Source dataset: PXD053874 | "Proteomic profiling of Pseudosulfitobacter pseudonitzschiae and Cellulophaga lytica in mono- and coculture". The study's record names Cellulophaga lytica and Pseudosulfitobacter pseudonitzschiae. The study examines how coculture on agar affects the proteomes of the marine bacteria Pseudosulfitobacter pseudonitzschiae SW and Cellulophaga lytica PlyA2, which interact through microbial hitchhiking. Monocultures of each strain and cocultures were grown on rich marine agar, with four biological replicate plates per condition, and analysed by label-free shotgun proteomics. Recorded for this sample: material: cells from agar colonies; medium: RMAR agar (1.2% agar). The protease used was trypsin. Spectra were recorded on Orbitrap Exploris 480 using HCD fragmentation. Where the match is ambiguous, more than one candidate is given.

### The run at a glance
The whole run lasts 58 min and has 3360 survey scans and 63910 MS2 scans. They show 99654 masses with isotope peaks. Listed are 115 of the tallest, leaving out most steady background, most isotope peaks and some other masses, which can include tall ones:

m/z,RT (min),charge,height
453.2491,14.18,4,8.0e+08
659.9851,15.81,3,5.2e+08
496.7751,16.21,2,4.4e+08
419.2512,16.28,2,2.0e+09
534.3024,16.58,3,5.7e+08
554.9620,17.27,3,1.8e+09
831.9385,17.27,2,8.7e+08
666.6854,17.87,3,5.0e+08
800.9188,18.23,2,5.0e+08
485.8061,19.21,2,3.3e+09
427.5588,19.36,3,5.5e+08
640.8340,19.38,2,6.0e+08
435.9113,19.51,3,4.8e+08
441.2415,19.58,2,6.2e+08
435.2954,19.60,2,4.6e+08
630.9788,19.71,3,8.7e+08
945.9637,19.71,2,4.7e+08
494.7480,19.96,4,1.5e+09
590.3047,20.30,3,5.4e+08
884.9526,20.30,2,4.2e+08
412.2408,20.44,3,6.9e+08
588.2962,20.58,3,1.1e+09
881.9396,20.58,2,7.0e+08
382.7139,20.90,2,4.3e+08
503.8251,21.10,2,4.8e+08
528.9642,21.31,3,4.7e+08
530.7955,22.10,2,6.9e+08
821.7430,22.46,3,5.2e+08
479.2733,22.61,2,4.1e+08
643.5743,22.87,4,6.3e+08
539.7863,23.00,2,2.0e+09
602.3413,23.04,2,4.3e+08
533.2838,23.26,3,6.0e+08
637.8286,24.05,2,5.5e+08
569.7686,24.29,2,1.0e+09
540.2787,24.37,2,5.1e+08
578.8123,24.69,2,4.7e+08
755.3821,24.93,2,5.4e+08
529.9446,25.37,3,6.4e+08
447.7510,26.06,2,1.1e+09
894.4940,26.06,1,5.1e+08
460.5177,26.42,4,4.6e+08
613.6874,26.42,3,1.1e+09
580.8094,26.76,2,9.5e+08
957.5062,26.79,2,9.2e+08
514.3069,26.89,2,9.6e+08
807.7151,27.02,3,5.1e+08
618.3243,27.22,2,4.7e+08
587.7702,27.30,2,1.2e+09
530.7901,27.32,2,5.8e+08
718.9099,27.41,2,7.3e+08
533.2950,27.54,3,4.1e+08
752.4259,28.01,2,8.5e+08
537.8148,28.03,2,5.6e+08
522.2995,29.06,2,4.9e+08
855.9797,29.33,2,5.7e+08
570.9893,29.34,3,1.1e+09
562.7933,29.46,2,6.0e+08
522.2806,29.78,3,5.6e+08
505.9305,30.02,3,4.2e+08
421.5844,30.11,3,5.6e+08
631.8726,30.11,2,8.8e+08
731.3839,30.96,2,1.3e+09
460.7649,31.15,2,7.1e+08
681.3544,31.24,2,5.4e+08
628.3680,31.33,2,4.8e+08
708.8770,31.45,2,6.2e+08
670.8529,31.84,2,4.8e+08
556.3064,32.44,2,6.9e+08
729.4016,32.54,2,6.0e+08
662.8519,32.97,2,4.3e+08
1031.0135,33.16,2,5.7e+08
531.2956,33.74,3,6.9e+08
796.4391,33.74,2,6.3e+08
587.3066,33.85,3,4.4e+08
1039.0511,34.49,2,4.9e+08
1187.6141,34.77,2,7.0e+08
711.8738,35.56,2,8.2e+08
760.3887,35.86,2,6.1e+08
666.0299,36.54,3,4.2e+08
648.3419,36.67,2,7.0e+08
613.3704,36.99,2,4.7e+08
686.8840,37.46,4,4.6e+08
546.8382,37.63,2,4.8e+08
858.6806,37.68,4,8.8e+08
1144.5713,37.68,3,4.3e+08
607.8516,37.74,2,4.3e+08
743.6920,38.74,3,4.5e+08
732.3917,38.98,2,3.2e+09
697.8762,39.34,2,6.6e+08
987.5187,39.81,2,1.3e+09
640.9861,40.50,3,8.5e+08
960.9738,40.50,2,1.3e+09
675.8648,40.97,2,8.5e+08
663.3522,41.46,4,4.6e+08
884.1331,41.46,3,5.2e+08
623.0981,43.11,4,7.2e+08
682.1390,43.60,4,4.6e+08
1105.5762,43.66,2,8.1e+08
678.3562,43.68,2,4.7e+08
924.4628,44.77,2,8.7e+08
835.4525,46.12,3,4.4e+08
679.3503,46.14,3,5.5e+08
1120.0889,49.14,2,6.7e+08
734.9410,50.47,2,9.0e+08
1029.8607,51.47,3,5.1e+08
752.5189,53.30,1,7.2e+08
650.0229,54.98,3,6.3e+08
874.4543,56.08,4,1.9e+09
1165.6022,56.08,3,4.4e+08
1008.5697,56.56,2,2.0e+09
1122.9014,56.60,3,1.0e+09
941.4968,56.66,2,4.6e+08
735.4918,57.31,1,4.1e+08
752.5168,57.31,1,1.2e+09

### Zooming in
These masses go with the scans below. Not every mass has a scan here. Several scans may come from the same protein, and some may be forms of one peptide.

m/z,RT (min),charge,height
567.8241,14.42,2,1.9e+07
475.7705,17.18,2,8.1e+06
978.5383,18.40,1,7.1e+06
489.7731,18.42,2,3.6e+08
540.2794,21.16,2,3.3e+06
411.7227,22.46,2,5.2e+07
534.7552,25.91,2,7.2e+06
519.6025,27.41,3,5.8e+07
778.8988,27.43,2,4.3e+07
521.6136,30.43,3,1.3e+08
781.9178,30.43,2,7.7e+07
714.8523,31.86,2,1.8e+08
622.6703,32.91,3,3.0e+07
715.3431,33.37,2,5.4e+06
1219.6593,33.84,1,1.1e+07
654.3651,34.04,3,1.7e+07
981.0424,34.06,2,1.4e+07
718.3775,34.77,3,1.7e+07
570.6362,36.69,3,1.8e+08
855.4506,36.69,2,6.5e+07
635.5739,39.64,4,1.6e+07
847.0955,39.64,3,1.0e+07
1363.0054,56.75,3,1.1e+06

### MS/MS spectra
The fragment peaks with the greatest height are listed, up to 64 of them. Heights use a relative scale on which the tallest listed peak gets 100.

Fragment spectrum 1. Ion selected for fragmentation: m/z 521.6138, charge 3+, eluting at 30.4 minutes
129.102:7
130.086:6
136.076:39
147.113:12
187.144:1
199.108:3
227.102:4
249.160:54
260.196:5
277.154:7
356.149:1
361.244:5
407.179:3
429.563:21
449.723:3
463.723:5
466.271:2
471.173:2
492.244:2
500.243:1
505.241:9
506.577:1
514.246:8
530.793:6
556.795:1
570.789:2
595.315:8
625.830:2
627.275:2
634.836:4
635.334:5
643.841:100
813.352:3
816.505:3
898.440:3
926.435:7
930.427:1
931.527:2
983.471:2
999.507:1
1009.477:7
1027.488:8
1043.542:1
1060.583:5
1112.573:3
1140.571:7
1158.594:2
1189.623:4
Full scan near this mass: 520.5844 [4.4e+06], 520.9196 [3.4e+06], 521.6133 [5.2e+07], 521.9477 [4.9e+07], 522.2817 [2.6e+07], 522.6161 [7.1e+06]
Assigned peaks: 147.113 [y1 +K], 260.196 [y2 +L], 361.244 [y3 +T], 816.505 [y6 +RWI], 931.527 [y7 +D], 466.271 [y7^2], 1060.583 [y8 +E], 530.793 [y8^2], 1189.623 [y9 +E], 595.315 [y9^2], 643.841 [y10^2 +P], 429.563 [y10^3], 277.154 [b2 +YI], 129.102 [y1-H2O], 130.086 [y1-NH3], 1043.542 [y8-NH3], 634.836 [y10-H2O^2], 249.160 [a2], 199.108 [int PE-CO], 227.102 [int PE], 471.173 [int PEED], 627.275 [int PEEDR], 813.352 [int PEEDRW], 136.076 [imm Y], 635.334 [y10-H2O^2 13C]
Putative peptide: YIPEEDRWITLK - high
From: Large ribosomal subunit protein bL28 (rpmB, F0R9J4)

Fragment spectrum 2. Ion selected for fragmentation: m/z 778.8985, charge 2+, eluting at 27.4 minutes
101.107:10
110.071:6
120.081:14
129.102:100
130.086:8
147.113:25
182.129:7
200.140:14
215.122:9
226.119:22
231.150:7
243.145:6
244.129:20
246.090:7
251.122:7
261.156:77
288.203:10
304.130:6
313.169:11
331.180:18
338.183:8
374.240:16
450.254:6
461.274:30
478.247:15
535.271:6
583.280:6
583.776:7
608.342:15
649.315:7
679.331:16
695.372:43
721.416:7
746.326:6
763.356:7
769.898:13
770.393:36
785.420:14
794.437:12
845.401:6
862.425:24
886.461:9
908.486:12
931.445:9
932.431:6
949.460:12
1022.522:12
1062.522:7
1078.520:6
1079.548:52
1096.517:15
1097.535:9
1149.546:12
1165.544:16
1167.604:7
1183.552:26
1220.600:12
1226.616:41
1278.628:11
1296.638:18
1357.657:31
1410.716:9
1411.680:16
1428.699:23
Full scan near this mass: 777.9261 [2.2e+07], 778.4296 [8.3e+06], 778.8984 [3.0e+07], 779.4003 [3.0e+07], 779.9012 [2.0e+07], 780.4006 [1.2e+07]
Assigned peaks: 147.113 [y1 +K], 261.156 [y2 +N], 374.240 [y3 +I], 461.274 [y4 +S], 608.342 [y5 +F], 695.372 [y6 +S], 794.437 [y7 +V], 908.486 [y8 +N], 1022.522 [y9 +N], 1079.548 [y10 +G], 1226.616 [y11 +F], 1357.657 [y12 +M], 679.331 [y12^2], 1428.699 [y13 +A], 200.140 [b2 +KA], 331.180 [b3 +M], 478.247 [b4 +F], 535.271 [b5 +G], 649.315 [b6 +N], 763.356 [b7 +N], 862.425 [b8 +V], 949.460 [b9 +S], 1096.517 [b10 +F], 1183.552 [b11 +S], 1296.638 [b12 +I], 129.102 [y1-H2O], 130.086 [y1-NH3], 243.145 [y2-H2O], 244.129 [y2-NH3], 1062.522 [y10-NH3], 1411.680 [y13-NH3], 182.129 [b2-H2O], 313.169 [b3-H2O], 746.326 [b7-NH3], 845.401 [b8-NH3], 931.445 [b9-H2O], 932.431 [b9-NH3], 1078.520 [b10-H2O], 1165.544 [b11-H2O], 583.280 [b11-H2O^2], 583.776 [b11-NH3^2], 1278.628 [b12-H2O], 101.107 [a1], 450.254 [a4], 769.898 [prec-H2O^2], 770.393 [prec-NH3^2], 120.081 [imm F]
Putative peptide: KAMFGNNVSFSINK - high
From: Large ribosomal subunit protein bL28 (rpmB, F0R9J4)

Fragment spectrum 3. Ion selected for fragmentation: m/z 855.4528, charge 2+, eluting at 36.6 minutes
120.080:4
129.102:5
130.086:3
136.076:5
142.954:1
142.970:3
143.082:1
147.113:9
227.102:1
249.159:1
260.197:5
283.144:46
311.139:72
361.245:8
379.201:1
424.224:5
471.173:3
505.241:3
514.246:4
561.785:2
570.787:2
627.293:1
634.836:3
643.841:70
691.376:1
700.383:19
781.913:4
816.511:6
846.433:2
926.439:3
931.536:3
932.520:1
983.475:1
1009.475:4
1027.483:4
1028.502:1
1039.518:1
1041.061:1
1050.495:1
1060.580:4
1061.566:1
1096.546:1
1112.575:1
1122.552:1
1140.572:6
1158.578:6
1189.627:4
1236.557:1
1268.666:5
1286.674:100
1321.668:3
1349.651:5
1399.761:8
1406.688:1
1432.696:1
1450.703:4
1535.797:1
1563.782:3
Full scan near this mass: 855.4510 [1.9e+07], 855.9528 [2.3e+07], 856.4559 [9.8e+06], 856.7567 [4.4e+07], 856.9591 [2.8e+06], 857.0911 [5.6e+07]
Relative to scan 1, the neutral mass is about 147.07 Da heavier. The peaks in common include scan 1's y1, y2, y3, y6, y7, y8, y9 and y10^2. Shifted by that mass: that scan's b2 to 424.224 (b3 here).
Assigned peaks: 147.113 [y1 +K], 260.197 [y2 +L], 361.245 [y3 +T], 816.511 [y6 +RWI], 931.536 [y7 +D], 1060.580 [y8 +E], 1189.627 [y9 +E], 1286.674 [y10 +P], 643.841 [y10^2], 1399.761 [y11 +I], 700.383 [y11^2], 781.913 [y12^2 +Y], 311.139 [b2 +FY], 424.224 [b3 +I], 1050.495 [b8], 1349.651 [b10 +WI], 1450.703 [b11 +T], 1563.782 [b12 +L], 129.102 [y1-H2O], 130.086 [y1-NH3], 1268.666 [y10-H2O], 634.836 [y10-H2O^2], 691.376 [y11-H2O^2], 1432.696 [b11-H2O], 283.144 [a2], 1535.797 [a12], 227.102 [int PE], 471.173 [int PEED], 120.080 [imm F], 136.076 [imm Y]
Putative peptide: FYIPEEDRWITLK - high
From: Large ribosomal subunit protein bL28 (rpmB, F0R9J4)

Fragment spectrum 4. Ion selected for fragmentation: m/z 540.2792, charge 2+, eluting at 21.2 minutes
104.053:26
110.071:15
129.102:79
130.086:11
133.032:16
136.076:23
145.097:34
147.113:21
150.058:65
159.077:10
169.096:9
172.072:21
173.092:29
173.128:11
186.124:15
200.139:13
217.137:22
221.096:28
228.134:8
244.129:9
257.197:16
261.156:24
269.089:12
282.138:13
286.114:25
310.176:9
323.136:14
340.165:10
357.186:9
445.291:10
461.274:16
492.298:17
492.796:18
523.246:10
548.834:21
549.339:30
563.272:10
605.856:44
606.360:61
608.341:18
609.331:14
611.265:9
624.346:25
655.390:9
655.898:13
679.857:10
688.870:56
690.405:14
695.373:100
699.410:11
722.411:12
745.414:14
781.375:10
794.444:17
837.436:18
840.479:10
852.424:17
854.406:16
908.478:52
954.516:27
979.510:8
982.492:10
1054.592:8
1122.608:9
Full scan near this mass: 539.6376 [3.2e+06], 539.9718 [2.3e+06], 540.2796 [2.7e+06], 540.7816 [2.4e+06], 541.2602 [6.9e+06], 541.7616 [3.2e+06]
Relative to scan 2, the neutral mass is about 477.24 Da lighter. Shared peaks include scan 2's y1, y2, y4, y5, y6, y7 and y8. Shifted by that mass: that scan's b6 to 172.072 (b2 here), b7 to 286.114 (b3 here).
Assigned peaks: 147.113 [y1 +K], 261.156 [y2 +N], 461.274 [y4 +SI], 608.341 [y5 +F], 695.373 [y6 +S], 794.444 [y7 +V], 908.478 [y8 +N], 172.072 [b2 +GN], 286.114 [b3 +N], 129.102 [y1-H2O], 130.086 [y1-NH3], 244.129 [y2-NH3], 269.089 [b3-NH3]
Putative peptide: GNNVSFSINK - high
From: Large ribosomal subunit protein bL28 (rpmB, F0R9J4)

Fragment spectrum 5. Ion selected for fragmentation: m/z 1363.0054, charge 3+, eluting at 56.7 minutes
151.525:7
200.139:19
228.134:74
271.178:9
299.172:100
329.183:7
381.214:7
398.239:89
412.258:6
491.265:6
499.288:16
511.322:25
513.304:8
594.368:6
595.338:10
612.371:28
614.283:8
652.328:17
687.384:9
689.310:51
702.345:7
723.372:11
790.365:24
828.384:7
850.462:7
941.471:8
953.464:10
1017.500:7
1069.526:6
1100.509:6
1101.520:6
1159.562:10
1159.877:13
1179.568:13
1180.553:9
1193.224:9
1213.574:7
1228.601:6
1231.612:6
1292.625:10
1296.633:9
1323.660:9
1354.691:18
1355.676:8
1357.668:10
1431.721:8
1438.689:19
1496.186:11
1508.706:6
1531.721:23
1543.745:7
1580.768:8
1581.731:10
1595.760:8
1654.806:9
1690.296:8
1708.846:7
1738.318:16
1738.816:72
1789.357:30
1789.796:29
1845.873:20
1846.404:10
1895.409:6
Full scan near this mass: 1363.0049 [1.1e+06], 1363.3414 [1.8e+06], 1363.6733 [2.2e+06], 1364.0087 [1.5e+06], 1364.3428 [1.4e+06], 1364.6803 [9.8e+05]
Assigned peaks: 652.328 [y6], 723.372 [y7 +A], 953.464 [y9 +TE], 1100.509 [y10 +F], 1228.601 [y11 +Q], 1179.568 [y21^2], 1580.768 [y28^2], 1738.318 [y31^2 +PAF], 228.134 [b2 +NL], 299.172 [b3 +A], 398.239 [b4 +V], 511.322 [b5 +I], 612.371 [b6 +T], 381.214 [b4-NH3], 594.368 [b6-H2O], 595.338 [b6-NH3], 200.139 [a2], 271.178 [a3], 1101.520 [y10 13C]
Putative peptide: NLAVITPAFVADC[+71.0371]LETLEEIAMEGKEQFTEAGGVEYK - fairly high
From: Ferrochelatase (hemH, F0R9N5)

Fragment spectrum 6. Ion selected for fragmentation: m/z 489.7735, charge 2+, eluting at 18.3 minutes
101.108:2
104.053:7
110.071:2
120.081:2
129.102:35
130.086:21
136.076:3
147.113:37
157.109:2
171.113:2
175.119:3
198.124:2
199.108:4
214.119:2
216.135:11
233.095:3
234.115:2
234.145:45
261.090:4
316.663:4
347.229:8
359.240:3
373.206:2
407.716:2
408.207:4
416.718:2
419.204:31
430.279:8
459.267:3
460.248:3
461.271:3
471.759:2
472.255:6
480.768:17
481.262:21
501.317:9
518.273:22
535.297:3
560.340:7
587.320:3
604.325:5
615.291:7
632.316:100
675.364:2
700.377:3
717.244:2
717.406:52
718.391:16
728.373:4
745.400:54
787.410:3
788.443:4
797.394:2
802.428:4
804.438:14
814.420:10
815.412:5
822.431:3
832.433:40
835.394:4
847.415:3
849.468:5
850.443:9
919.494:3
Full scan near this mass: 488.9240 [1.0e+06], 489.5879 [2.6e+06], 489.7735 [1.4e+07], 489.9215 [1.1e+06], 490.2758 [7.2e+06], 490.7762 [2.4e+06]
Assigned peaks: 147.113 [y1 +K], 234.145 [y2 +S], 347.229 [y3 +L], 461.271 [y4 +N], 560.340 [y5 +V], 675.364 [y6 +D], 822.431 [y7 +F], 419.204 [b3 +RFD], 518.273 [b4 +V], 632.316 [b5 +N], 316.663 [b5^2], 745.400 [b6 +L], 373.206 [b6^2], 832.433 [b7 +S], 416.718 [b7^2], 129.102 [y1-H2O], 130.086 [y1-NH3], 216.135 [y2-H2O], 615.291 [b5-NH3], 728.373 [b6-NH3], 814.420 [b7-H2O], 815.412 [b7-NH3], 407.716 [b7-H2O^2], 408.207 [b7-NH3^2], 604.325 [a5], 717.406 [a6], 804.438 [a7], 480.768 [prec-H2O^2], 481.262 [prec-NH3^2], 214.119 [int VN], 101.108 [imm K], 120.081 [imm F]
Putative peptide: RFDVNLSK - high
From: Large ribosomal subunit protein bL28 (rpmB, F0R9J4)

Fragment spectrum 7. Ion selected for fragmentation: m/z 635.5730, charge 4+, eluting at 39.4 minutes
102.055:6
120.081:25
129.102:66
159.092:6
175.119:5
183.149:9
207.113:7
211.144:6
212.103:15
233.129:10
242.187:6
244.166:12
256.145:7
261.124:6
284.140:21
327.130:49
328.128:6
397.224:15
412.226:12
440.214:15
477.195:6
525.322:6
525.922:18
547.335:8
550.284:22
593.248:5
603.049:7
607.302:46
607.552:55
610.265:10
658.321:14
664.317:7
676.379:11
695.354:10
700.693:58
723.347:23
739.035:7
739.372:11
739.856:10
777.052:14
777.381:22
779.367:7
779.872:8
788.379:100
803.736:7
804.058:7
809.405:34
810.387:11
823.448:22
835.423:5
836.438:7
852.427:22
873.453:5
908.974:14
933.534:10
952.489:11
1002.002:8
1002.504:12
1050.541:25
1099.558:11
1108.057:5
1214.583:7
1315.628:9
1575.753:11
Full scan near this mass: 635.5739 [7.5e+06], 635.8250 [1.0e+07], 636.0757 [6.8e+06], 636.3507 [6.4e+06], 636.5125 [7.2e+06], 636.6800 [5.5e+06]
Assigned peaks: 244.166 [y2 +PK], 547.335 [y4 +RF], 676.379 [y5 +E], 823.448 [y6 +F], 412.226 [y6^2], 952.489 [y7 +E], 1099.558 [y8 +F], 550.284 [y8^2], 1214.583 [y9 +D], 1315.628 [y10 +T], 658.321 [y10^2], 739.856 [y11^2 +Y], 1575.753 [y12 +P], 788.379 [y12^2], 525.922 [y12^3], 852.427 [y13^2 +K], 908.974 [y14^2 +L], 1002.002 [y15^2 +W], 1050.541 [y16^2 +P], 700.693 [y16^3], 1108.057 [y17^2 +D], 739.035 [y17^3], 777.052 [y18^3 +N], 809.405 [y19^3 +P], 607.302 [y19^4], 211.144 [b2 +LP], 440.214 [b4 +ND], 723.347 [b6 +PW], 836.438 [b7 +L], 129.102 [y1-H2O], 779.367 [y12-H2O^2], 779.872 [y12-NH3^2], 183.149 [a2], 695.354 [a6], 212.103 [int PN], 233.129 [int PY-CO], 242.187 [int LK], 256.145 [int PW-CO], 261.124 [int PY], 284.140 [int PW], 327.130 [int PND], 397.224 [int PWL], 525.322 [int PWLK], 610.265 [int PNDPW], 102.055 [imm E], 120.081 [imm F], 159.092 [imm W], 607.552 [y19^4 13C], 739.372 [y17^3 13C], 777.381 [y18^3 13C], 1002.504 [y15^2 13C]
Putative peptide: LPNDPWLKPYTDFEFERFPK - high
From: Ferrochelatase (hemH, F0R9N5)

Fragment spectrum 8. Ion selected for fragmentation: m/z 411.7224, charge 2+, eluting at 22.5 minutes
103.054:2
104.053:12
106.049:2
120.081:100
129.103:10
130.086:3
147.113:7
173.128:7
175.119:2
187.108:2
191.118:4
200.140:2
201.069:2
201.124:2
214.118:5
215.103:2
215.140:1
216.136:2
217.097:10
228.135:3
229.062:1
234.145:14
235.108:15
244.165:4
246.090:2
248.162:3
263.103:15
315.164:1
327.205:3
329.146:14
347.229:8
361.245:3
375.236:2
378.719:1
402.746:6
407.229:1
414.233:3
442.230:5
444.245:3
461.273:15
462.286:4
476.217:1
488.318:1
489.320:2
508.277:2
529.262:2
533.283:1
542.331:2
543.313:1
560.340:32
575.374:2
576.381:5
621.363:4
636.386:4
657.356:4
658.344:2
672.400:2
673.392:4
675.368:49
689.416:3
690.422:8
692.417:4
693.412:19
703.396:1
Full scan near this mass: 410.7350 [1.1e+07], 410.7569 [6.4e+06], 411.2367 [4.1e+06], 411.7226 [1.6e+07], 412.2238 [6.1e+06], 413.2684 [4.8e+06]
Relative to scan 6, the neutral mass is about 156.10 Da lighter. Recurring here: that scan's y1, y2, y3, y4, y5 and y6. Moved by the same mass: scan 6's b3 to 263.103 (b2 here), b5 to 476.217 (b4 here).
Assigned peaks: 147.113 [y1 +K], 234.145 [y2 +S], 347.229 [y3 +L], 461.273 [y4 +N], 560.340 [y5 +V], 675.368 [y6 +D], 263.103 [b2 +FD], 476.217 [b4 +VN], 129.103 [y1-H2O], 130.086 [y1-NH3], 216.136 [y2-H2O], 444.245 [y4-NH3], 542.331 [y5-H2O], 543.313 [y5-NH3], 657.356 [y6-H2O], 658.344 [y6-NH3], 235.108 [a2], 173.128 [int LS-CO], 187.108 [int DV-CO], 200.140 [int NL-CO], 201.124 [int LS], 214.118 [int VN], 215.103 [int DV], 228.135 [int NL], 315.164 [int NLS], 327.205 [int VNL], 329.146 [int DVN], 414.233 [int VNLS], 442.230 [int DVNL], 120.081 [imm F]
Putative peptide: FDVNLSK - high
From: Large ribosomal subunit protein bL28 (rpmB, F0R9J4)

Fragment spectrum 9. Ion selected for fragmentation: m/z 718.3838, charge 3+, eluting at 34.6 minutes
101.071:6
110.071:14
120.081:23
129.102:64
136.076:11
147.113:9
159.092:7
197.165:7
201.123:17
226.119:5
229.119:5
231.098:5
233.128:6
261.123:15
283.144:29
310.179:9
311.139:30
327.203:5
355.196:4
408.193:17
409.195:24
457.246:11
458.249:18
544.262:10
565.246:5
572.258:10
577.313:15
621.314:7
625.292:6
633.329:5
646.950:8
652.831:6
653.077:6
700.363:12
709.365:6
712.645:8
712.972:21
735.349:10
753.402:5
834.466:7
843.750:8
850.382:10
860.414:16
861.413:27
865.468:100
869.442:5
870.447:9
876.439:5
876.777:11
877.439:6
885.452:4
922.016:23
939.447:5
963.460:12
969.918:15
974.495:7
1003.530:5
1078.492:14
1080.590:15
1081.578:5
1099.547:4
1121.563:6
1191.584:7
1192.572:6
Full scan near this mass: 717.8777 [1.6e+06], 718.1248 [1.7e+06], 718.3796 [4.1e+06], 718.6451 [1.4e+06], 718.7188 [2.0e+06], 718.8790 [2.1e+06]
Assigned peaks: 865.468 [y14^2], 577.313 [y14^3], 922.016 [y15^2 +I], 1003.530 [y16^2 +Y], 311.139 [b2 +FY], 283.144 [a2], 120.081 [imm F], 136.076 [imm Y], 159.092 [imm W]
Putative peptide: FYIPEEDRWITLKVSTR - low
From: Large ribosomal subunit protein bL28 (rpmB, F0R9J4), if the peptide is right

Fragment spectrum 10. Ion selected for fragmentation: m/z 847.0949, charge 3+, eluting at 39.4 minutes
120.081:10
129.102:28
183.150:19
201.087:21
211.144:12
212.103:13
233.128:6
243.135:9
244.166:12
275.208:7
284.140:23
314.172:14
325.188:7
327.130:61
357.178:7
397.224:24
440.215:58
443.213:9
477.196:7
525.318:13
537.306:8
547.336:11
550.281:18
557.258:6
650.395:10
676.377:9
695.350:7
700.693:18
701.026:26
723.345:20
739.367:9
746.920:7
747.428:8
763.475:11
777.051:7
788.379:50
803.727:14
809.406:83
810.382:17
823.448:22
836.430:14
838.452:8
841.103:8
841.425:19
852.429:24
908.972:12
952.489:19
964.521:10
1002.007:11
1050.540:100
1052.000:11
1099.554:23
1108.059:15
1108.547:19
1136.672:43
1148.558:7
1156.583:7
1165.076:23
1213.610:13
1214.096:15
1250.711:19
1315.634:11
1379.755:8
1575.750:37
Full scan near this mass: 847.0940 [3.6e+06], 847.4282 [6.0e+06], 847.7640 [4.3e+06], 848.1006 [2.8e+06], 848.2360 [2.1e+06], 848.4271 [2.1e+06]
Same neutral mass as scan 7, in a different charge state and at about the same time. The peaks in common include scan 7's y12, y12^2, y13^2, y14^2, y15^2, y16^2, y17^2 and y18^3.
Assigned peaks: 244.166 [y2 +PK], 547.336 [y4 +RF], 676.377 [y5 +E], 823.448 [y6 +F], 952.489 [y7 +E], 1099.554 [y8 +F], 550.281 [y8^2], 1315.634 [y10 +TD], 1575.750 [y12 +PY], 788.379 [y12^2], 852.429 [y13^2 +K], 908.972 [y14^2 +L], 1002.007 [y15^2 +W], 1050.540 [y16^2 +P], 1108.059 [y17^2 +D], 1165.076 [y18^2 +N], 777.051 [y18^3], 1213.610 [y19^2 +P], 211.144 [b2 +LP], 325.188 [b3 +N], 440.215 [b4 +D], 723.345 [b6 +PW], 836.430 [b7 +L], 964.521 [b8 +K], 1148.558 [b18^2], 129.102 [y1-H2O], 183.150 [a2], 695.350 [a6], 841.425 [prec-NH3^3], 212.103 [int PN], 284.140 [int PW], 327.130 [int PND], 397.224 [int PWL], 477.196 [int PYTD], 525.318 [int PWLK], 120.081 [imm F]
Putative peptide: LPNDPWLKPYTDFEFERFPK - high
From: Ferrochelatase (hemH, F0R9N5)

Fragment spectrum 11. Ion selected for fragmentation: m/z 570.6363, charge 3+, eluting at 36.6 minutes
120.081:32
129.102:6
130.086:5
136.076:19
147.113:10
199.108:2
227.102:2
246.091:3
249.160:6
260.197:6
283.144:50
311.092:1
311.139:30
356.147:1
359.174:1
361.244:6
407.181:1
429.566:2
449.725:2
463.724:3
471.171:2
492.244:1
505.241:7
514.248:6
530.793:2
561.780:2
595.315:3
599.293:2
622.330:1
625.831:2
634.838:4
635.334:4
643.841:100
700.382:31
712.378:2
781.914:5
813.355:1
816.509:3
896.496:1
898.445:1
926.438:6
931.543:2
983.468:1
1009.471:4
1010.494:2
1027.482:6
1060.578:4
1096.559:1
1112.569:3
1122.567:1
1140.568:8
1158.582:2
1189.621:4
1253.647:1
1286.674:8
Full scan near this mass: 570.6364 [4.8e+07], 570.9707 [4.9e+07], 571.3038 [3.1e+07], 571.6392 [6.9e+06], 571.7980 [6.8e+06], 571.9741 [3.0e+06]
Same neutral mass as scan 3, at another charge and at about the same time. Recurring here: scan 3's y6, y7, y8, y9, y10, y10^2, y11^2 and y12^2.
Assigned peaks: 147.113 [y1 +K], 260.197 [y2 +L], 361.244 [y3 +T], 816.509 [y6 +RWI], 931.543 [y7 +D], 1060.578 [y8 +E], 530.793 [y8^2], 1189.621 [y9 +E], 595.315 [y9^2], 1286.674 [y10 +P], 643.841 [y10^2], 429.566 [y10^3], 700.382 [y11^2 +I], 781.914 [y12^2 +Y], 311.139 [b2 +FY], 129.102 [y1-H2O], 130.086 [y1-NH3], 634.838 [y10-H2O^2], 635.334 [y10-NH3^2], 283.144 [a2], 199.108 [int PE-CO], 227.102 [int PE], 356.147 [int PEE], 471.171 [int PEED], 813.355 [int PEEDRW], 120.081 [imm F], 136.076 [imm Y]
Putative peptide: FYIPEEDRWITLK - high
From: Large ribosomal subunit protein bL28 (rpmB, F0R9J4)

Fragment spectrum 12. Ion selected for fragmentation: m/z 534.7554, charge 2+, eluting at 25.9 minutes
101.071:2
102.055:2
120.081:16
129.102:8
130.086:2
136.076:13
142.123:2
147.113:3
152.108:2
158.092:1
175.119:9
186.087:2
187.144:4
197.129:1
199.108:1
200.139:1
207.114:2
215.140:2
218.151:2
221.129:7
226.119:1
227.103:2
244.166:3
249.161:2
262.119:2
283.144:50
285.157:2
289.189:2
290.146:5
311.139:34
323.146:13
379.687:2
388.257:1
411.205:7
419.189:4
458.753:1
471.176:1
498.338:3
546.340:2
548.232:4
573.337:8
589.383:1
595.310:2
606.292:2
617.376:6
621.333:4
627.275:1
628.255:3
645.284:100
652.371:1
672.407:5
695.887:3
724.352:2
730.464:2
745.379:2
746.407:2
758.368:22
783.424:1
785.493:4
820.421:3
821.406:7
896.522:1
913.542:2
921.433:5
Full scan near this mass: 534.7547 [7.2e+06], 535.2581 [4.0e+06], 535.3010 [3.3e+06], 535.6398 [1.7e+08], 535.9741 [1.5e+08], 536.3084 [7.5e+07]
Relative to scan 11, this peptide measures about 641.39 Da lighter. Shared peaks include that scan's b2. Shifted by that mass: scan 11's y6 to 175.119 (y1 here), y7 to 290.146 (y2 here), y8 to 419.189 (y3 here), y9 to 548.232 (y4 here), y10 to 645.284 (y5 here).
Assigned peaks: 175.119 [y1 +R], 290.146 [y2 +D], 419.189 [y3 +E], 548.232 [y4 +E], 645.284 [y5 +P], 323.146 [y5^2], 758.368 [y6 +I], 379.687 [y6^2], 921.433 [y7 +Y], 311.139 [b2 +FY], 158.092 [y1-NH3], 627.275 [y5-H2O], 628.255 [y5-NH3], 283.144 [a2], 199.108 [int PE-CO], 227.103 [int PE], 471.176 [int PEED], 102.055 [imm E], 120.081 [imm F], 136.076 [imm Y]
Putative peptide: FYIPEEDR - high
From: Large ribosomal subunit protein bL28 (rpmB, F0R9J4)
Another precursor seems to contribute: LTSFDKQLVGQVAAK/3 at m/z 535.64, with 147.113 [y1], 215.140 [b2], 218.151 [y2], 289.189 [y3], 388.257 [y4], 573.337 [y6], 672.407 [y7], 785.493 [y8], 820.421 [b7], 913.542 [y9]

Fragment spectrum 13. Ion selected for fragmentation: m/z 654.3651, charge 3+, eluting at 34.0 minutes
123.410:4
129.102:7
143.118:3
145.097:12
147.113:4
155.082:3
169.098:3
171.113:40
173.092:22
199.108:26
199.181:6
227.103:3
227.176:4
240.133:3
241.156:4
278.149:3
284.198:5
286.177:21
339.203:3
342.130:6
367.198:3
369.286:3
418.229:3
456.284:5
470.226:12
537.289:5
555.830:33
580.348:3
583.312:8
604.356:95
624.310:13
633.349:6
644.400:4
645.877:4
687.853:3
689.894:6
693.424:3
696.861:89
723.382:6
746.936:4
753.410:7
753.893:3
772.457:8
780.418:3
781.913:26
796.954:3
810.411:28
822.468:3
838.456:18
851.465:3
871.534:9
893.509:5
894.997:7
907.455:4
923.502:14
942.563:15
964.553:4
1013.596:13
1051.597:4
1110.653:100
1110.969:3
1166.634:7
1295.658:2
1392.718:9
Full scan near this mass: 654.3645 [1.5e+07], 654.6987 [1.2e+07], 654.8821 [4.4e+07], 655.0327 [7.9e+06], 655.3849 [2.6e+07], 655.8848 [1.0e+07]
Assigned peaks: 624.310 [y5], 723.382 [y6 +V], 810.411 [y7 +S], 923.502 [y8 +I], 1051.597 [y9 +K], 1166.634 [y10 +D], 1295.658 [y11 +E], 1392.718 [y12 +P], 696.861 [y12^2], 753.410 [y13^2 +I], 781.913 [y14^2 +G], 838.456 [y15^2 +L], 894.997 [y16^2 +L], 173.092 [b2 +TA], 286.177 [b3 +L], 456.284 [b5 +LG], 687.853 [y12-H2O^2], 155.082 [b2-H2O], 145.097 [a2], 284.198 [int LLG], 342.130 [int PED], 470.226 [int PEDK], 583.312 [int PEDKI]
Putative peptide: TALLGIPEDKISVSFQSR - high
From: Ferrochelatase (hemH, F0R9N5)

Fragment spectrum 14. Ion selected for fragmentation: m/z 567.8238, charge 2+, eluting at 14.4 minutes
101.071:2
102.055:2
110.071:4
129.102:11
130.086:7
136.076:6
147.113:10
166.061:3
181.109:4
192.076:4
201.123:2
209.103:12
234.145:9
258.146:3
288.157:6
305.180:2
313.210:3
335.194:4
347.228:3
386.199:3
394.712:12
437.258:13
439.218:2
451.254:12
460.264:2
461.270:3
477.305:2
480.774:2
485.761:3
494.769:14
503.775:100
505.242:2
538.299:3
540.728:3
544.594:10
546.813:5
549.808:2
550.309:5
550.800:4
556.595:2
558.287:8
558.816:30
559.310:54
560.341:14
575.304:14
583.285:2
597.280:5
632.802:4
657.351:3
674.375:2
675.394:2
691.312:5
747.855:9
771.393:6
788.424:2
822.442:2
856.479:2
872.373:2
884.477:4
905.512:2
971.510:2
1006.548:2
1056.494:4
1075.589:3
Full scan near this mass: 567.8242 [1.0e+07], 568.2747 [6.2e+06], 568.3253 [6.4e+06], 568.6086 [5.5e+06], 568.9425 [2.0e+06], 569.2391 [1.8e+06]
Compared with scan 6, the neutral mass is about 156.10 Da heavier. Shared peaks include that scan's y1, y2, y3, y4, y5 and y7. Shifted by that mass, divided by the ion's charge: scan 6's b3 to 575.304 (b4 here), b4 to 674.375 (b5 here), b5 to 788.424 (b6 here), b5^2 to 394.712 (b6^2 here), b6^2 to 451.254 (b7^2 here).
Assigned peaks: 147.113 [y1 +K], 234.145 [y2 +S], 347.228 [y3 +L], 461.270 [y4 +N], 560.341 [y5 +V], 822.442 [y7 +FD], 313.210 [b2 +RR], 575.304 [b4 +FD], 288.157 [b4^2], 674.375 [b5 +V], 788.424 [b6 +N], 394.712 [b6^2], 451.254 [b7^2 +L], 494.769 [b8^2 +S], 129.102 [y1-H2O], 130.086 [y1-NH3], 657.351 [b5-NH3], 771.393 [b6-NH3], 386.199 [b6-NH3^2], 884.477 [b7-NH3], 971.510 [b8-NH3], 485.761 [b8-H2O^2], 558.816 [prec-H2O^2], 559.310 [prec-NH3^2], 201.123 [int LS]
Putative peptide: RRFDVNLSK - high
From: Large ribosomal subunit protein bL28 (rpmB, F0R9J4)

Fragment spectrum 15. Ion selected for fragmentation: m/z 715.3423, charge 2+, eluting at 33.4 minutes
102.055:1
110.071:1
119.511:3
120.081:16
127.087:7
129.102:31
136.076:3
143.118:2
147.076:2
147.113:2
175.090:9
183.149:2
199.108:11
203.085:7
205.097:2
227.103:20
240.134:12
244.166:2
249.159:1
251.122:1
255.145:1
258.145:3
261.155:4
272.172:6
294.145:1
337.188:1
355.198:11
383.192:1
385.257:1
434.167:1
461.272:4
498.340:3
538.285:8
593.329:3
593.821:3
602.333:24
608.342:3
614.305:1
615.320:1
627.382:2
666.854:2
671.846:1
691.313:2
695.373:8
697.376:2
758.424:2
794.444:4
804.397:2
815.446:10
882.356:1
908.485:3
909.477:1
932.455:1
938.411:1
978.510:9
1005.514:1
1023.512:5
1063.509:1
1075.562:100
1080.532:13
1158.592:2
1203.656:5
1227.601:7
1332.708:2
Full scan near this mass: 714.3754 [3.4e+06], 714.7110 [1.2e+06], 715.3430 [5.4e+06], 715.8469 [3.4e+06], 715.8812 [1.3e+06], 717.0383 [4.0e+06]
Relative to scan 2, the neutral mass is about 127.11 Da lighter. Recurring here: scan 2's y1, y2, y4, y5, y6, y7 and y8.
Assigned peaks: 147.113 [y1 +K], 261.155 [y2 +N], 461.272 [y4 +SI], 608.342 [y5 +F], 695.373 [y6 +S], 794.444 [y7 +V], 908.485 [y8 +N], 1023.512 [y9 +N(+0.98)], 1080.532 [y10 +G], 1227.601 [y11 +F], 614.305 [y11^2], 203.085 [b2 +AM], 129.102 [y1-H2O], 1063.509 [y10-NH3], 175.090 [a2], 434.167 [int FGN(+0.98)N], 120.081 [imm F]
Putative peptide: AMFGN(+0.98)NVSFSINK - low / AMFGNN(+0.98)VSFSINK - low
Too few site-determining ions to place the modification firmly.
From: Large ribosomal subunit protein bL28 (rpmB, F0R9J4)

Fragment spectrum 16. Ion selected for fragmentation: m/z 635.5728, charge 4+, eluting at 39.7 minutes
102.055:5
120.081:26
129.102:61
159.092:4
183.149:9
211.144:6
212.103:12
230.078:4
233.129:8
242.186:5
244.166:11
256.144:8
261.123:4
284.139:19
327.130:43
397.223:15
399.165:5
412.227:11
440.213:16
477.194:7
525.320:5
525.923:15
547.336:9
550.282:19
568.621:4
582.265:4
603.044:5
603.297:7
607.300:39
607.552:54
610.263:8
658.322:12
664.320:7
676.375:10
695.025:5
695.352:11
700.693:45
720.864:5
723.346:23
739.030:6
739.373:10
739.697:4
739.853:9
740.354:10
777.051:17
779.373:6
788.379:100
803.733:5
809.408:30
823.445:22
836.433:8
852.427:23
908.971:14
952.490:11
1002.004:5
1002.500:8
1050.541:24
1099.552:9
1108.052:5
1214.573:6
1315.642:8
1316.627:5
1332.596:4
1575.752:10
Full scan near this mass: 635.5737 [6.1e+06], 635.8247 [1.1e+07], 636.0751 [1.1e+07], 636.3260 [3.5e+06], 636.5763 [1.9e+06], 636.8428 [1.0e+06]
Same neutral mass as scan 10, at another charge and at about the same time. Recurring here: that scan's y12, y12^2, y13^2, y14^2, y15^2, y16^2, y17^2 and y18^3.
Assigned peaks: 244.166 [y2 +PK], 547.336 [y4 +RF], 676.375 [y5 +E], 823.445 [y6 +F], 412.227 [y6^2], 952.490 [y7 +E], 1099.552 [y8 +F], 550.282 [y8^2], 1214.573 [y9 +D], 1315.642 [y10 +T], 658.322 [y10^2], 739.853 [y11^2 +Y], 1575.752 [y12 +P], 788.379 [y12^2], 525.923 [y12^3], 852.427 [y13^2 +K], 568.621 [y13^3], 908.971 [y14^2 +L], 1002.004 [y15^2 +W], 1050.541 [y16^2 +P], 700.693 [y16^3], 1108.052 [y17^2 +D], 739.030 [y17^3], 777.051 [y18^3 +N], 809.408 [y19^3 +P], 607.300 [y19^4], 211.144 [b2 +LP], 440.213 [b4 +ND], 723.346 [b6 +PW], 836.433 [b7 +L], 720.864 [b12^2], 129.102 [y1-H2O], 779.373 [y12-H2O^2], 183.149 [a2], 695.352 [a6], 212.103 [int PN], 230.078 [int ND], 233.129 [int PY-CO], 242.186 [int LK], 256.144 [int PW-CO], 261.123 [int PY], 284.139 [int PW], 327.130 [int PND], 397.223 [int PWL], 399.165 [int DPW], 525.320 [int PWLK], 610.263 [int PNDPW], 102.055 [imm E], 120.081 [imm F], 159.092 [imm W], 607.552 [y19^4 13C], 740.354 [y11^2 13C], 1002.500 [y15^2 13C]
Putative peptide: LPNDPWLKPYTDFEFERFPK - high
From: Ferrochelatase (hemH, F0R9N5)

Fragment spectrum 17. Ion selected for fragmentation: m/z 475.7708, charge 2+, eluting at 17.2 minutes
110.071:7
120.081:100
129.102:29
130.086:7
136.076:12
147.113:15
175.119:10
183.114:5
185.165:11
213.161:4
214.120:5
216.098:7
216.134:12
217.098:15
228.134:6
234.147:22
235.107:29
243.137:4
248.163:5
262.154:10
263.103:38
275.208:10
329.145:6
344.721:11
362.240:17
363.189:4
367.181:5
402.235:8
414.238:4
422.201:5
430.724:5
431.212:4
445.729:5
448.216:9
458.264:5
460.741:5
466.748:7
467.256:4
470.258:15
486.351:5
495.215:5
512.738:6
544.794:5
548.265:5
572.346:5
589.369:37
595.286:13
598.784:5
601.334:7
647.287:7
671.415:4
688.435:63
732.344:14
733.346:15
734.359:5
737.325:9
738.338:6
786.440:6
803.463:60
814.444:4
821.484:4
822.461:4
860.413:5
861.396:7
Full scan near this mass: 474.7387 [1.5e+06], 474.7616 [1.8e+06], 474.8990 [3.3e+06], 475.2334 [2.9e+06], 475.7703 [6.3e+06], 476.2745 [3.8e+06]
Compared with scan 8, this peptide measures about 128.10 Da heavier. The peaks in common include scan 8's b2 and y1. Shifted by that mass: scan 8's y2 to 362.240 (y3 here), y4 to 589.369 (y5 here), y5 to 688.435 (y6 here), y6 to 803.463 (y7 here).
Assigned peaks: 147.113 [y1 +K], 275.208 [y2 +K], 362.240 [y3 +S], 589.369 [y5 +NL], 688.435 [y6 +V], 344.721 [y6^2], 803.463 [y7 +D], 402.235 [y7^2], 263.103 [b2 +FD], 129.102 [y1-H2O], 130.086 [y1-NH3], 572.346 [y5-NH3], 671.415 [y6-NH3], 786.440 [y7-NH3], 235.107 [a2], 467.256 [prec-NH3^2], 214.120 [int VN], 216.134 [int SK], 228.134 [int NL], 329.145 [int DVN], 120.081 [imm F]
Putative peptide: FDVNLSKK - fairly high
From: Large ribosomal subunit protein bL28 (rpmB, F0R9J4)

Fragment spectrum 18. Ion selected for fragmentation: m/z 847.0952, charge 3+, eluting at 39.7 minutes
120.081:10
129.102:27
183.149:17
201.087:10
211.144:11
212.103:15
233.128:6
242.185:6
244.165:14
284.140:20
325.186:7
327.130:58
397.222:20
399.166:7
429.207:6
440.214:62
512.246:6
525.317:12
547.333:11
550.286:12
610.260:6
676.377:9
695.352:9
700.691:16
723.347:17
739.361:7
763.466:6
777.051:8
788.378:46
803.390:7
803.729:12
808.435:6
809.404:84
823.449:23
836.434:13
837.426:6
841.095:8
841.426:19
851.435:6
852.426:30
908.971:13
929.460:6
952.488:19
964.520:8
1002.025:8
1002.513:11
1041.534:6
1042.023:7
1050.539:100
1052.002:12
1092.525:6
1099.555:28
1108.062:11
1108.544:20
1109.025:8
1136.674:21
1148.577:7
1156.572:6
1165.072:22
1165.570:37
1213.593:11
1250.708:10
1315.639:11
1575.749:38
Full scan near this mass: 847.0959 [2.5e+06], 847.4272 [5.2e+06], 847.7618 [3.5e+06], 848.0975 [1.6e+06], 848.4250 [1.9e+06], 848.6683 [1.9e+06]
The same neutral mass as scan 7, in a different charge state and at about the same time. The peaks in common include that scan's y12, y12^2, y13^2, y14^2, y16^2, y17^2, y18^3 and y19^3.
Assigned peaks: 244.165 [y2 +PK], 547.333 [y4 +RF], 676.377 [y5 +E], 823.449 [y6 +F], 952.488 [y7 +E], 1099.555 [y8 +F], 550.286 [y8^2], 1315.639 [y10 +TD], 1575.749 [y12 +PY], 788.378 [y12^2], 852.426 [y13^2 +K], 908.971 [y14^2 +L], 1002.025 [y15^2 +W], 1050.539 [y16^2 +P], 1108.062 [y17^2 +D], 1165.072 [y18^2 +N], 777.051 [y18^3], 1213.593 [y19^2 +P], 809.404 [y19^3], 211.144 [b2 +LP], 325.186 [b3 +N], 440.214 [b4 +D], 723.347 [b6 +PW], 836.434 [b7 +L], 964.520 [b8 +K], 1148.577 [b18^2], 129.102 [y1-H2O], 1041.534 [y16-H2O^2], 1042.023 [y16-NH3^2], 1156.572 [y18-NH3^2], 183.149 [a2], 695.352 [a6], 808.435 [a7], 841.095 [prec-H2O^3], 841.426 [prec-NH3^3], 212.103 [int PN], 242.185 [int LK], 284.140 [int PW], 327.130 [int PND], 397.222 [int PWL], 399.166 [int DPW], 525.317 [int PWLK], 610.260 [int PNDPW], 120.081 [imm F], 1165.570 [y18^2 13C]
Putative peptide: LPNDPWLKPYTDFEFERFPK - high
From: Ferrochelatase (hemH, F0R9N5)

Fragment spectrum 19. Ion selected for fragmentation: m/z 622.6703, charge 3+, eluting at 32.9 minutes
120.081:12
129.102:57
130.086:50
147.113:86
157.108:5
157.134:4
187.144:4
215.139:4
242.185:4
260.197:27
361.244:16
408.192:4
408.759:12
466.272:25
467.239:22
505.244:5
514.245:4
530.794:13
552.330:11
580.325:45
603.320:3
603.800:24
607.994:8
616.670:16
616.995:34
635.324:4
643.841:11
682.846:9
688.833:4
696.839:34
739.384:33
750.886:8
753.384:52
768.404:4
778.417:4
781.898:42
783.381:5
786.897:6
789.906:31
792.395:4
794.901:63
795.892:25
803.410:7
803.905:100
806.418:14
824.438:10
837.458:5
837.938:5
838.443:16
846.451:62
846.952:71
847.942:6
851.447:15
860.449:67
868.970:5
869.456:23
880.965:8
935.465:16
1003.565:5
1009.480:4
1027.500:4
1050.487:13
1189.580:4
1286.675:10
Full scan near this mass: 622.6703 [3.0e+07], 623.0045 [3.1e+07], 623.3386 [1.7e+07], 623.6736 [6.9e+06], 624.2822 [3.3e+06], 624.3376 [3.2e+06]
Relative to scan 3, this peptide measures about 156.10 Da heavier. The peaks in common include that scan's y1, y2, y3, y10 and y10^2. Shifted by that mass: scan 3's b2 to 467.239 (b3 here), b3 to 580.325 (b4 here).
Assigned peaks: 147.113 [y1 +K], 260.197 [y2 +L], 361.244 [y3 +T], 408.759 [y6^2 +RWI], 466.272 [y7^2 +D], 530.794 [y8^2 +E], 1286.675 [y10 +PE], 643.841 [y10^2], 467.239 [b3 +RFY], 580.325 [b4 +I], 806.418 [b6 +PE], 935.465 [b7 +E], 1050.487 [b8 +D], 603.800 [b9^2 +R], 696.839 [b10^2 +W], 753.384 [b11^2 +I], 803.905 [b12^2 +T], 860.449 [b13^2 +L], 129.102 [y1-H2O], 130.086 [y1-NH3], 242.185 [y2-H2O], 635.324 [y10-NH3^2], 846.451 [y13-H2O^2], 794.901 [b12-H2O^2], 851.447 [b13-H2O^2], 552.330 [a4], 616.670 [prec-H2O^3], 616.995 [prec-NH3^3], 187.144 [int IT-CO], 215.139 [int IT], 120.081 [imm F], 846.952 [y13-H2O^2 13C]
Putative peptide: RFYIPEEDRWITLK - high
From: Large ribosomal subunit protein bL28 (rpmB, F0R9J4)

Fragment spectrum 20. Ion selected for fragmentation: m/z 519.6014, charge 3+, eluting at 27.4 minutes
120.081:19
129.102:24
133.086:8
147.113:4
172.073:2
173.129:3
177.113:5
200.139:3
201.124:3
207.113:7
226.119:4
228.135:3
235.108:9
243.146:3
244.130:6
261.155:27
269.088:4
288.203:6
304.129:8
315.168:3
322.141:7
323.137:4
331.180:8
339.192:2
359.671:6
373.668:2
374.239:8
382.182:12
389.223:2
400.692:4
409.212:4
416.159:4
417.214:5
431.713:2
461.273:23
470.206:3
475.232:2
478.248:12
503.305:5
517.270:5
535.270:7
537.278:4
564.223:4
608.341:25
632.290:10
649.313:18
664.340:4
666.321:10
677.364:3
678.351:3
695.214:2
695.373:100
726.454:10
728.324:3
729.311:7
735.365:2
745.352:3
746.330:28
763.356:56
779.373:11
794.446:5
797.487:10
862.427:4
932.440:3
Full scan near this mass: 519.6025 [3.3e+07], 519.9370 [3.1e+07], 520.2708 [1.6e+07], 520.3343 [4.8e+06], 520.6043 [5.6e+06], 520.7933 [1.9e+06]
The same neutral mass as scan 2, in a different charge state and at about the same time. Shared peaks include that scan's b8, y1, y2, y3, y4, y5, y6 and y7.
Assigned peaks: 147.113 [y1 +K], 261.155 [y2 +N], 374.239 [y3 +I], 461.273 [y4 +S], 608.341 [y5 +F], 695.373 [y6 +S], 794.446 [y7 +V], 200.139 [b2 +KA], 331.180 [b3 +M], 478.248 [b4 +F], 535.270 [b5 +G], 649.313 [b6 +N], 763.356 [b7 +N], 382.182 [b7^2], 862.427 [b8 +V], 431.713 [b8^2], 475.232 [b9^2 +S], 129.102 [y1-H2O], 243.146 [y2-H2O], 244.130 [y2-NH3], 677.364 [y6-H2O], 678.351 [y6-NH3], 632.290 [b6-NH3], 745.352 [b7-H2O], 746.330 [b7-NH3], 373.668 [b7-NH3^2], 735.365 [a7], 172.073 [int GN], 207.113 [int SF-CO], 228.135 [int IN], 235.108 [int SF], 304.129 [int SFS-H2O], 315.168 [int SIN], 322.141 [int SFS], 120.081 [imm F]
Putative peptide: KAMFGNNVSFSINK - high
From: Large ribosomal subunit protein bL28 (rpmB, F0R9J4)
Another precursor seems to contribute: SLHAQEIDFNDIR/3 at m/z 519.93, with 201.124 [b2], 288.203 [y2], 517.270 [y4], 537.278 [b5], 664.340 [y5], 666.321 [b6], 779.373 [y6]

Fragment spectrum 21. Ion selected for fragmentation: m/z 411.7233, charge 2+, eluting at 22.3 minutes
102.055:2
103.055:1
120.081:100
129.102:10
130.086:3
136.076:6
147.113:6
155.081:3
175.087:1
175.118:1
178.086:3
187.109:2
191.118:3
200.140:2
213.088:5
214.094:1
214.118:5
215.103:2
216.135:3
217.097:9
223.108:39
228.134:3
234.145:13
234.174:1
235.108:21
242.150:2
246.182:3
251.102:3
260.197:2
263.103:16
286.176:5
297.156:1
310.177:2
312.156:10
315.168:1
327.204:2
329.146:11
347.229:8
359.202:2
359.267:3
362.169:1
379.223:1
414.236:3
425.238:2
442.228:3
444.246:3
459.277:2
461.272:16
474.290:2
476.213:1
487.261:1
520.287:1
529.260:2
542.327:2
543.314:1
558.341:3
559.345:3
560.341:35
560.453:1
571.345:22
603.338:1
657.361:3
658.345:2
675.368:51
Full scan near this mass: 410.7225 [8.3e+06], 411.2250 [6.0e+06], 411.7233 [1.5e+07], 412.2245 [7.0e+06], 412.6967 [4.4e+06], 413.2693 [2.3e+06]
Same precursor as scan 8 and at about the same time. Recurring here: scan 8's b2, b4, y1, y2, y3, y4, y5 and y6.
Assigned peaks: 147.113 [y1 +K], 234.145 [y2 +S], 347.229 [y3 +L], 461.272 [y4 +N], 560.341 [y5 +V], 675.368 [y6 +D], 263.103 [b2 +FD], 362.169 [b3 +V], 476.213 [b4 +N], 129.102 [y1-H2O], 130.086 [y1-NH3], 216.135 [y2-H2O], 444.246 [y4-NH3], 542.327 [y5-H2O], 543.314 [y5-NH3], 657.361 [y6-H2O], 658.345 [y6-NH3], 235.108 [a2], 187.109 [int DV-CO], 200.140 [int NL-CO], 214.118 [int VN], 215.103 [int DV], 228.134 [int NL], 297.156 [int NLS-H2O], 315.168 [int NLS], 327.204 [int VNL], 329.146 [int DVN], 414.236 [int VNLS], 442.228 [int DVNL], 120.081 [imm F]
Putative peptide: FDVNLSK - high
From: Large ribosomal subunit protein bL28 (rpmB, F0R9J4)

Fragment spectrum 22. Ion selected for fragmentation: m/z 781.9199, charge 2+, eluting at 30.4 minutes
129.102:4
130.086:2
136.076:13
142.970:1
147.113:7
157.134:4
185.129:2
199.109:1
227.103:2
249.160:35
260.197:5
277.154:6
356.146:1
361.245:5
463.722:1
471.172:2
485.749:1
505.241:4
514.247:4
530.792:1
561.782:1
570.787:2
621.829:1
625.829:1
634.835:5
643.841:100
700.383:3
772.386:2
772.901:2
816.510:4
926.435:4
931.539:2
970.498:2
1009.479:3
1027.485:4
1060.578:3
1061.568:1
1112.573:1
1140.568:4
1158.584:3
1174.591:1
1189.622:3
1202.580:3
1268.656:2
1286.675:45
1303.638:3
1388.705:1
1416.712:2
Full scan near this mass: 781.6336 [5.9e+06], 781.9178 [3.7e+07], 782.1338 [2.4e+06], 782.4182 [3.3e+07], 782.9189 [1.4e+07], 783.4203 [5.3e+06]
Same neutral mass as scan 1, at another charge and at about the same time. The peaks in common include that scan's y2, y3, y6, y7, y8, y8^2, y9 and y10^2.
Assigned peaks: 147.113 [y1 +K], 260.197 [y2 +L], 361.245 [y3 +T], 816.510 [y6 +RWI], 931.539 [y7 +D], 1060.578 [y8 +E], 530.792 [y8^2], 1189.622 [y9 +E], 1286.675 [y10 +P], 643.841 [y10^2], 700.383 [y11^2 +I], 277.154 [b2 +YI], 1202.580 [b9], 1303.638 [b10 +T], 1416.712 [b11 +L], 129.102 [y1-H2O], 130.086 [y1-NH3], 1268.656 [y10-H2O], 634.835 [y10-H2O^2], 249.160 [a2], 1174.591 [a9], 199.109 [int PE-CO], 227.103 [int PE], 356.146 [int PEE], 471.172 [int PEED], 136.076 [imm Y]
Putative peptide: YIPEEDRWITLK - high
From: Large ribosomal subunit protein bL28 (rpmB, F0R9J4)

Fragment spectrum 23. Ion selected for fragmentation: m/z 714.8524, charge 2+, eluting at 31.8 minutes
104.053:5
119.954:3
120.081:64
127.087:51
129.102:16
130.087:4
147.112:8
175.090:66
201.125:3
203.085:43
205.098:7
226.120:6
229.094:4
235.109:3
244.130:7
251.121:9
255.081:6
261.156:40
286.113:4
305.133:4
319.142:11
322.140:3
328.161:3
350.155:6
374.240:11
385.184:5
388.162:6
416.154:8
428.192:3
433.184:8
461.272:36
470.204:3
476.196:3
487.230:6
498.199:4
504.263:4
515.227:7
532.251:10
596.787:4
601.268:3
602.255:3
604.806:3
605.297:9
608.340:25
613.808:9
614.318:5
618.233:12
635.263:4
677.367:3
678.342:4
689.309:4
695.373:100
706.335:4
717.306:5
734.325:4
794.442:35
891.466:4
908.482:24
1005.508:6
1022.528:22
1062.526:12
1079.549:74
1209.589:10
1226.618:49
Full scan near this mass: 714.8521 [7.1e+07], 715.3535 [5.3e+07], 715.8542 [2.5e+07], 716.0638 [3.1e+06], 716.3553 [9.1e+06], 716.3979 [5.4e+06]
Relative to scan 20, the neutral mass is about 128.09 Da lighter. The peaks in common include scan 20's y1, y2, y3, y4, y5, y6 and y7. Moved by the same mass: scan 20's b3 to 203.085 (b2 here), b4 to 350.155 (b3 here), b7 to 635.263 (b6 here), b8 to 734.325 (b7 here).
Assigned peaks: 147.112 [y1 +K], 261.156 [y2 +N], 374.240 [y3 +I], 461.272 [y4 +S], 608.340 [y5 +F], 695.373 [y6 +S], 794.442 [y7 +V], 908.482 [y8 +N], 1022.528 [y9 +N], 1079.549 [y10 +G], 1226.618 [y11 +F], 613.808 [y11^2], 203.085 [b2 +AM], 350.155 [b3 +F], 635.263 [b6 +GNN], 734.325 [b7 +V], 129.102 [y1-H2O], 130.087 [y1-NH3], 244.130 [y2-NH3], 677.367 [y6-H2O], 678.342 [y6-NH3], 891.466 [y8-NH3], 1005.508 [y9-NH3], 1062.526 [y10-NH3], 1209.589 [y11-NH3], 604.806 [y11-H2O^2], 605.297 [y11-NH3^2], 618.233 [b6-NH3], 717.306 [b7-NH3], 175.090 [a2], 706.335 [prec-NH3^2], 201.125 [int SI], 205.098 [int FG], 229.094 [int NN], 235.109 [int SF], 286.113 [int GNN], 319.142 [int FGN], 322.140 [int SFS], 328.161 [int NNV], 385.184 [int GNNV], 433.184 [int FGNN], 104.053 [imm M], 120.081 [imm F]
Putative peptide: AMFGNNVSFSINK - high
From: Large ribosomal subunit protein bL28 (rpmB, F0R9J4)

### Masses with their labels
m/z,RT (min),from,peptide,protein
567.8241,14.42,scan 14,RRFDVNLSK,rpmB
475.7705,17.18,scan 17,FDVNLSKK,rpmB
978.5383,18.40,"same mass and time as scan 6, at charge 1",RFDVNLSK,rpmB
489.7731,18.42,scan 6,RFDVNLSK,rpmB
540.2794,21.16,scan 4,GNNVSFSINK,rpmB
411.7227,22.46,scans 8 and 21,FDVNLSK,rpmB
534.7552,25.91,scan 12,FYIPEEDR,rpmB
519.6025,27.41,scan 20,KAMFGNNVSFSINK,rpmB
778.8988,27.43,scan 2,KAMFGNNVSFSINK,rpmB
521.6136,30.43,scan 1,YIPEEDRWITLK,rpmB
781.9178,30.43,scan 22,YIPEEDRWITLK,rpmB
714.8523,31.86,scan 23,AMFGNNVSFSINK,rpmB
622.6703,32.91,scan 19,RFYIPEEDRWITLK,rpmB
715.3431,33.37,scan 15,AMFGN(+0.98)NVSFSINK (site uncertain),rpmB
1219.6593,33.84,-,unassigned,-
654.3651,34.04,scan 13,TALLGIPEDKISVSFQSR,hemH
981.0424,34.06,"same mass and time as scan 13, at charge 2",TALLGIPEDKISVSFQSR,hemH
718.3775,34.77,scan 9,FYIPEEDRWITLKVSTR (only a guess),"rpmB, if the peptide is right"
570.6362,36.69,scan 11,FYIPEEDRWITLK,rpmB
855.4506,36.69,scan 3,FYIPEEDRWITLK,rpmB
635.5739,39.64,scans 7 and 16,LPNDPWLKPYTDFEFERFPK,hemH
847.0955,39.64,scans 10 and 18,LPNDPWLKPYTDFEFERFPK,hemH
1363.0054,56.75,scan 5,NLAVITPAFVADC[+71.0371]LETLEEIAMEGKEQFTEAGGVEYK,hemH

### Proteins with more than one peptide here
- Scans 1, 2, 3, 4, 6, 8, 11, 12, 14, 15, 17, 19, 20, 21, 22 and 23: 11 peptides of Large ribosomal subunit protein bL28 (rpmB, F0R9J4). These scans cover residues 11-24 and 27-50 of its 78 residues. Scan 9 may belong here too.
- Scans 5, 7, 10, 13, 16 and 18: 3 peptides of Ferrochelatase (hemH, F0R9N5). These scans cover residues 235-272 and 277-313 of its 343 residues.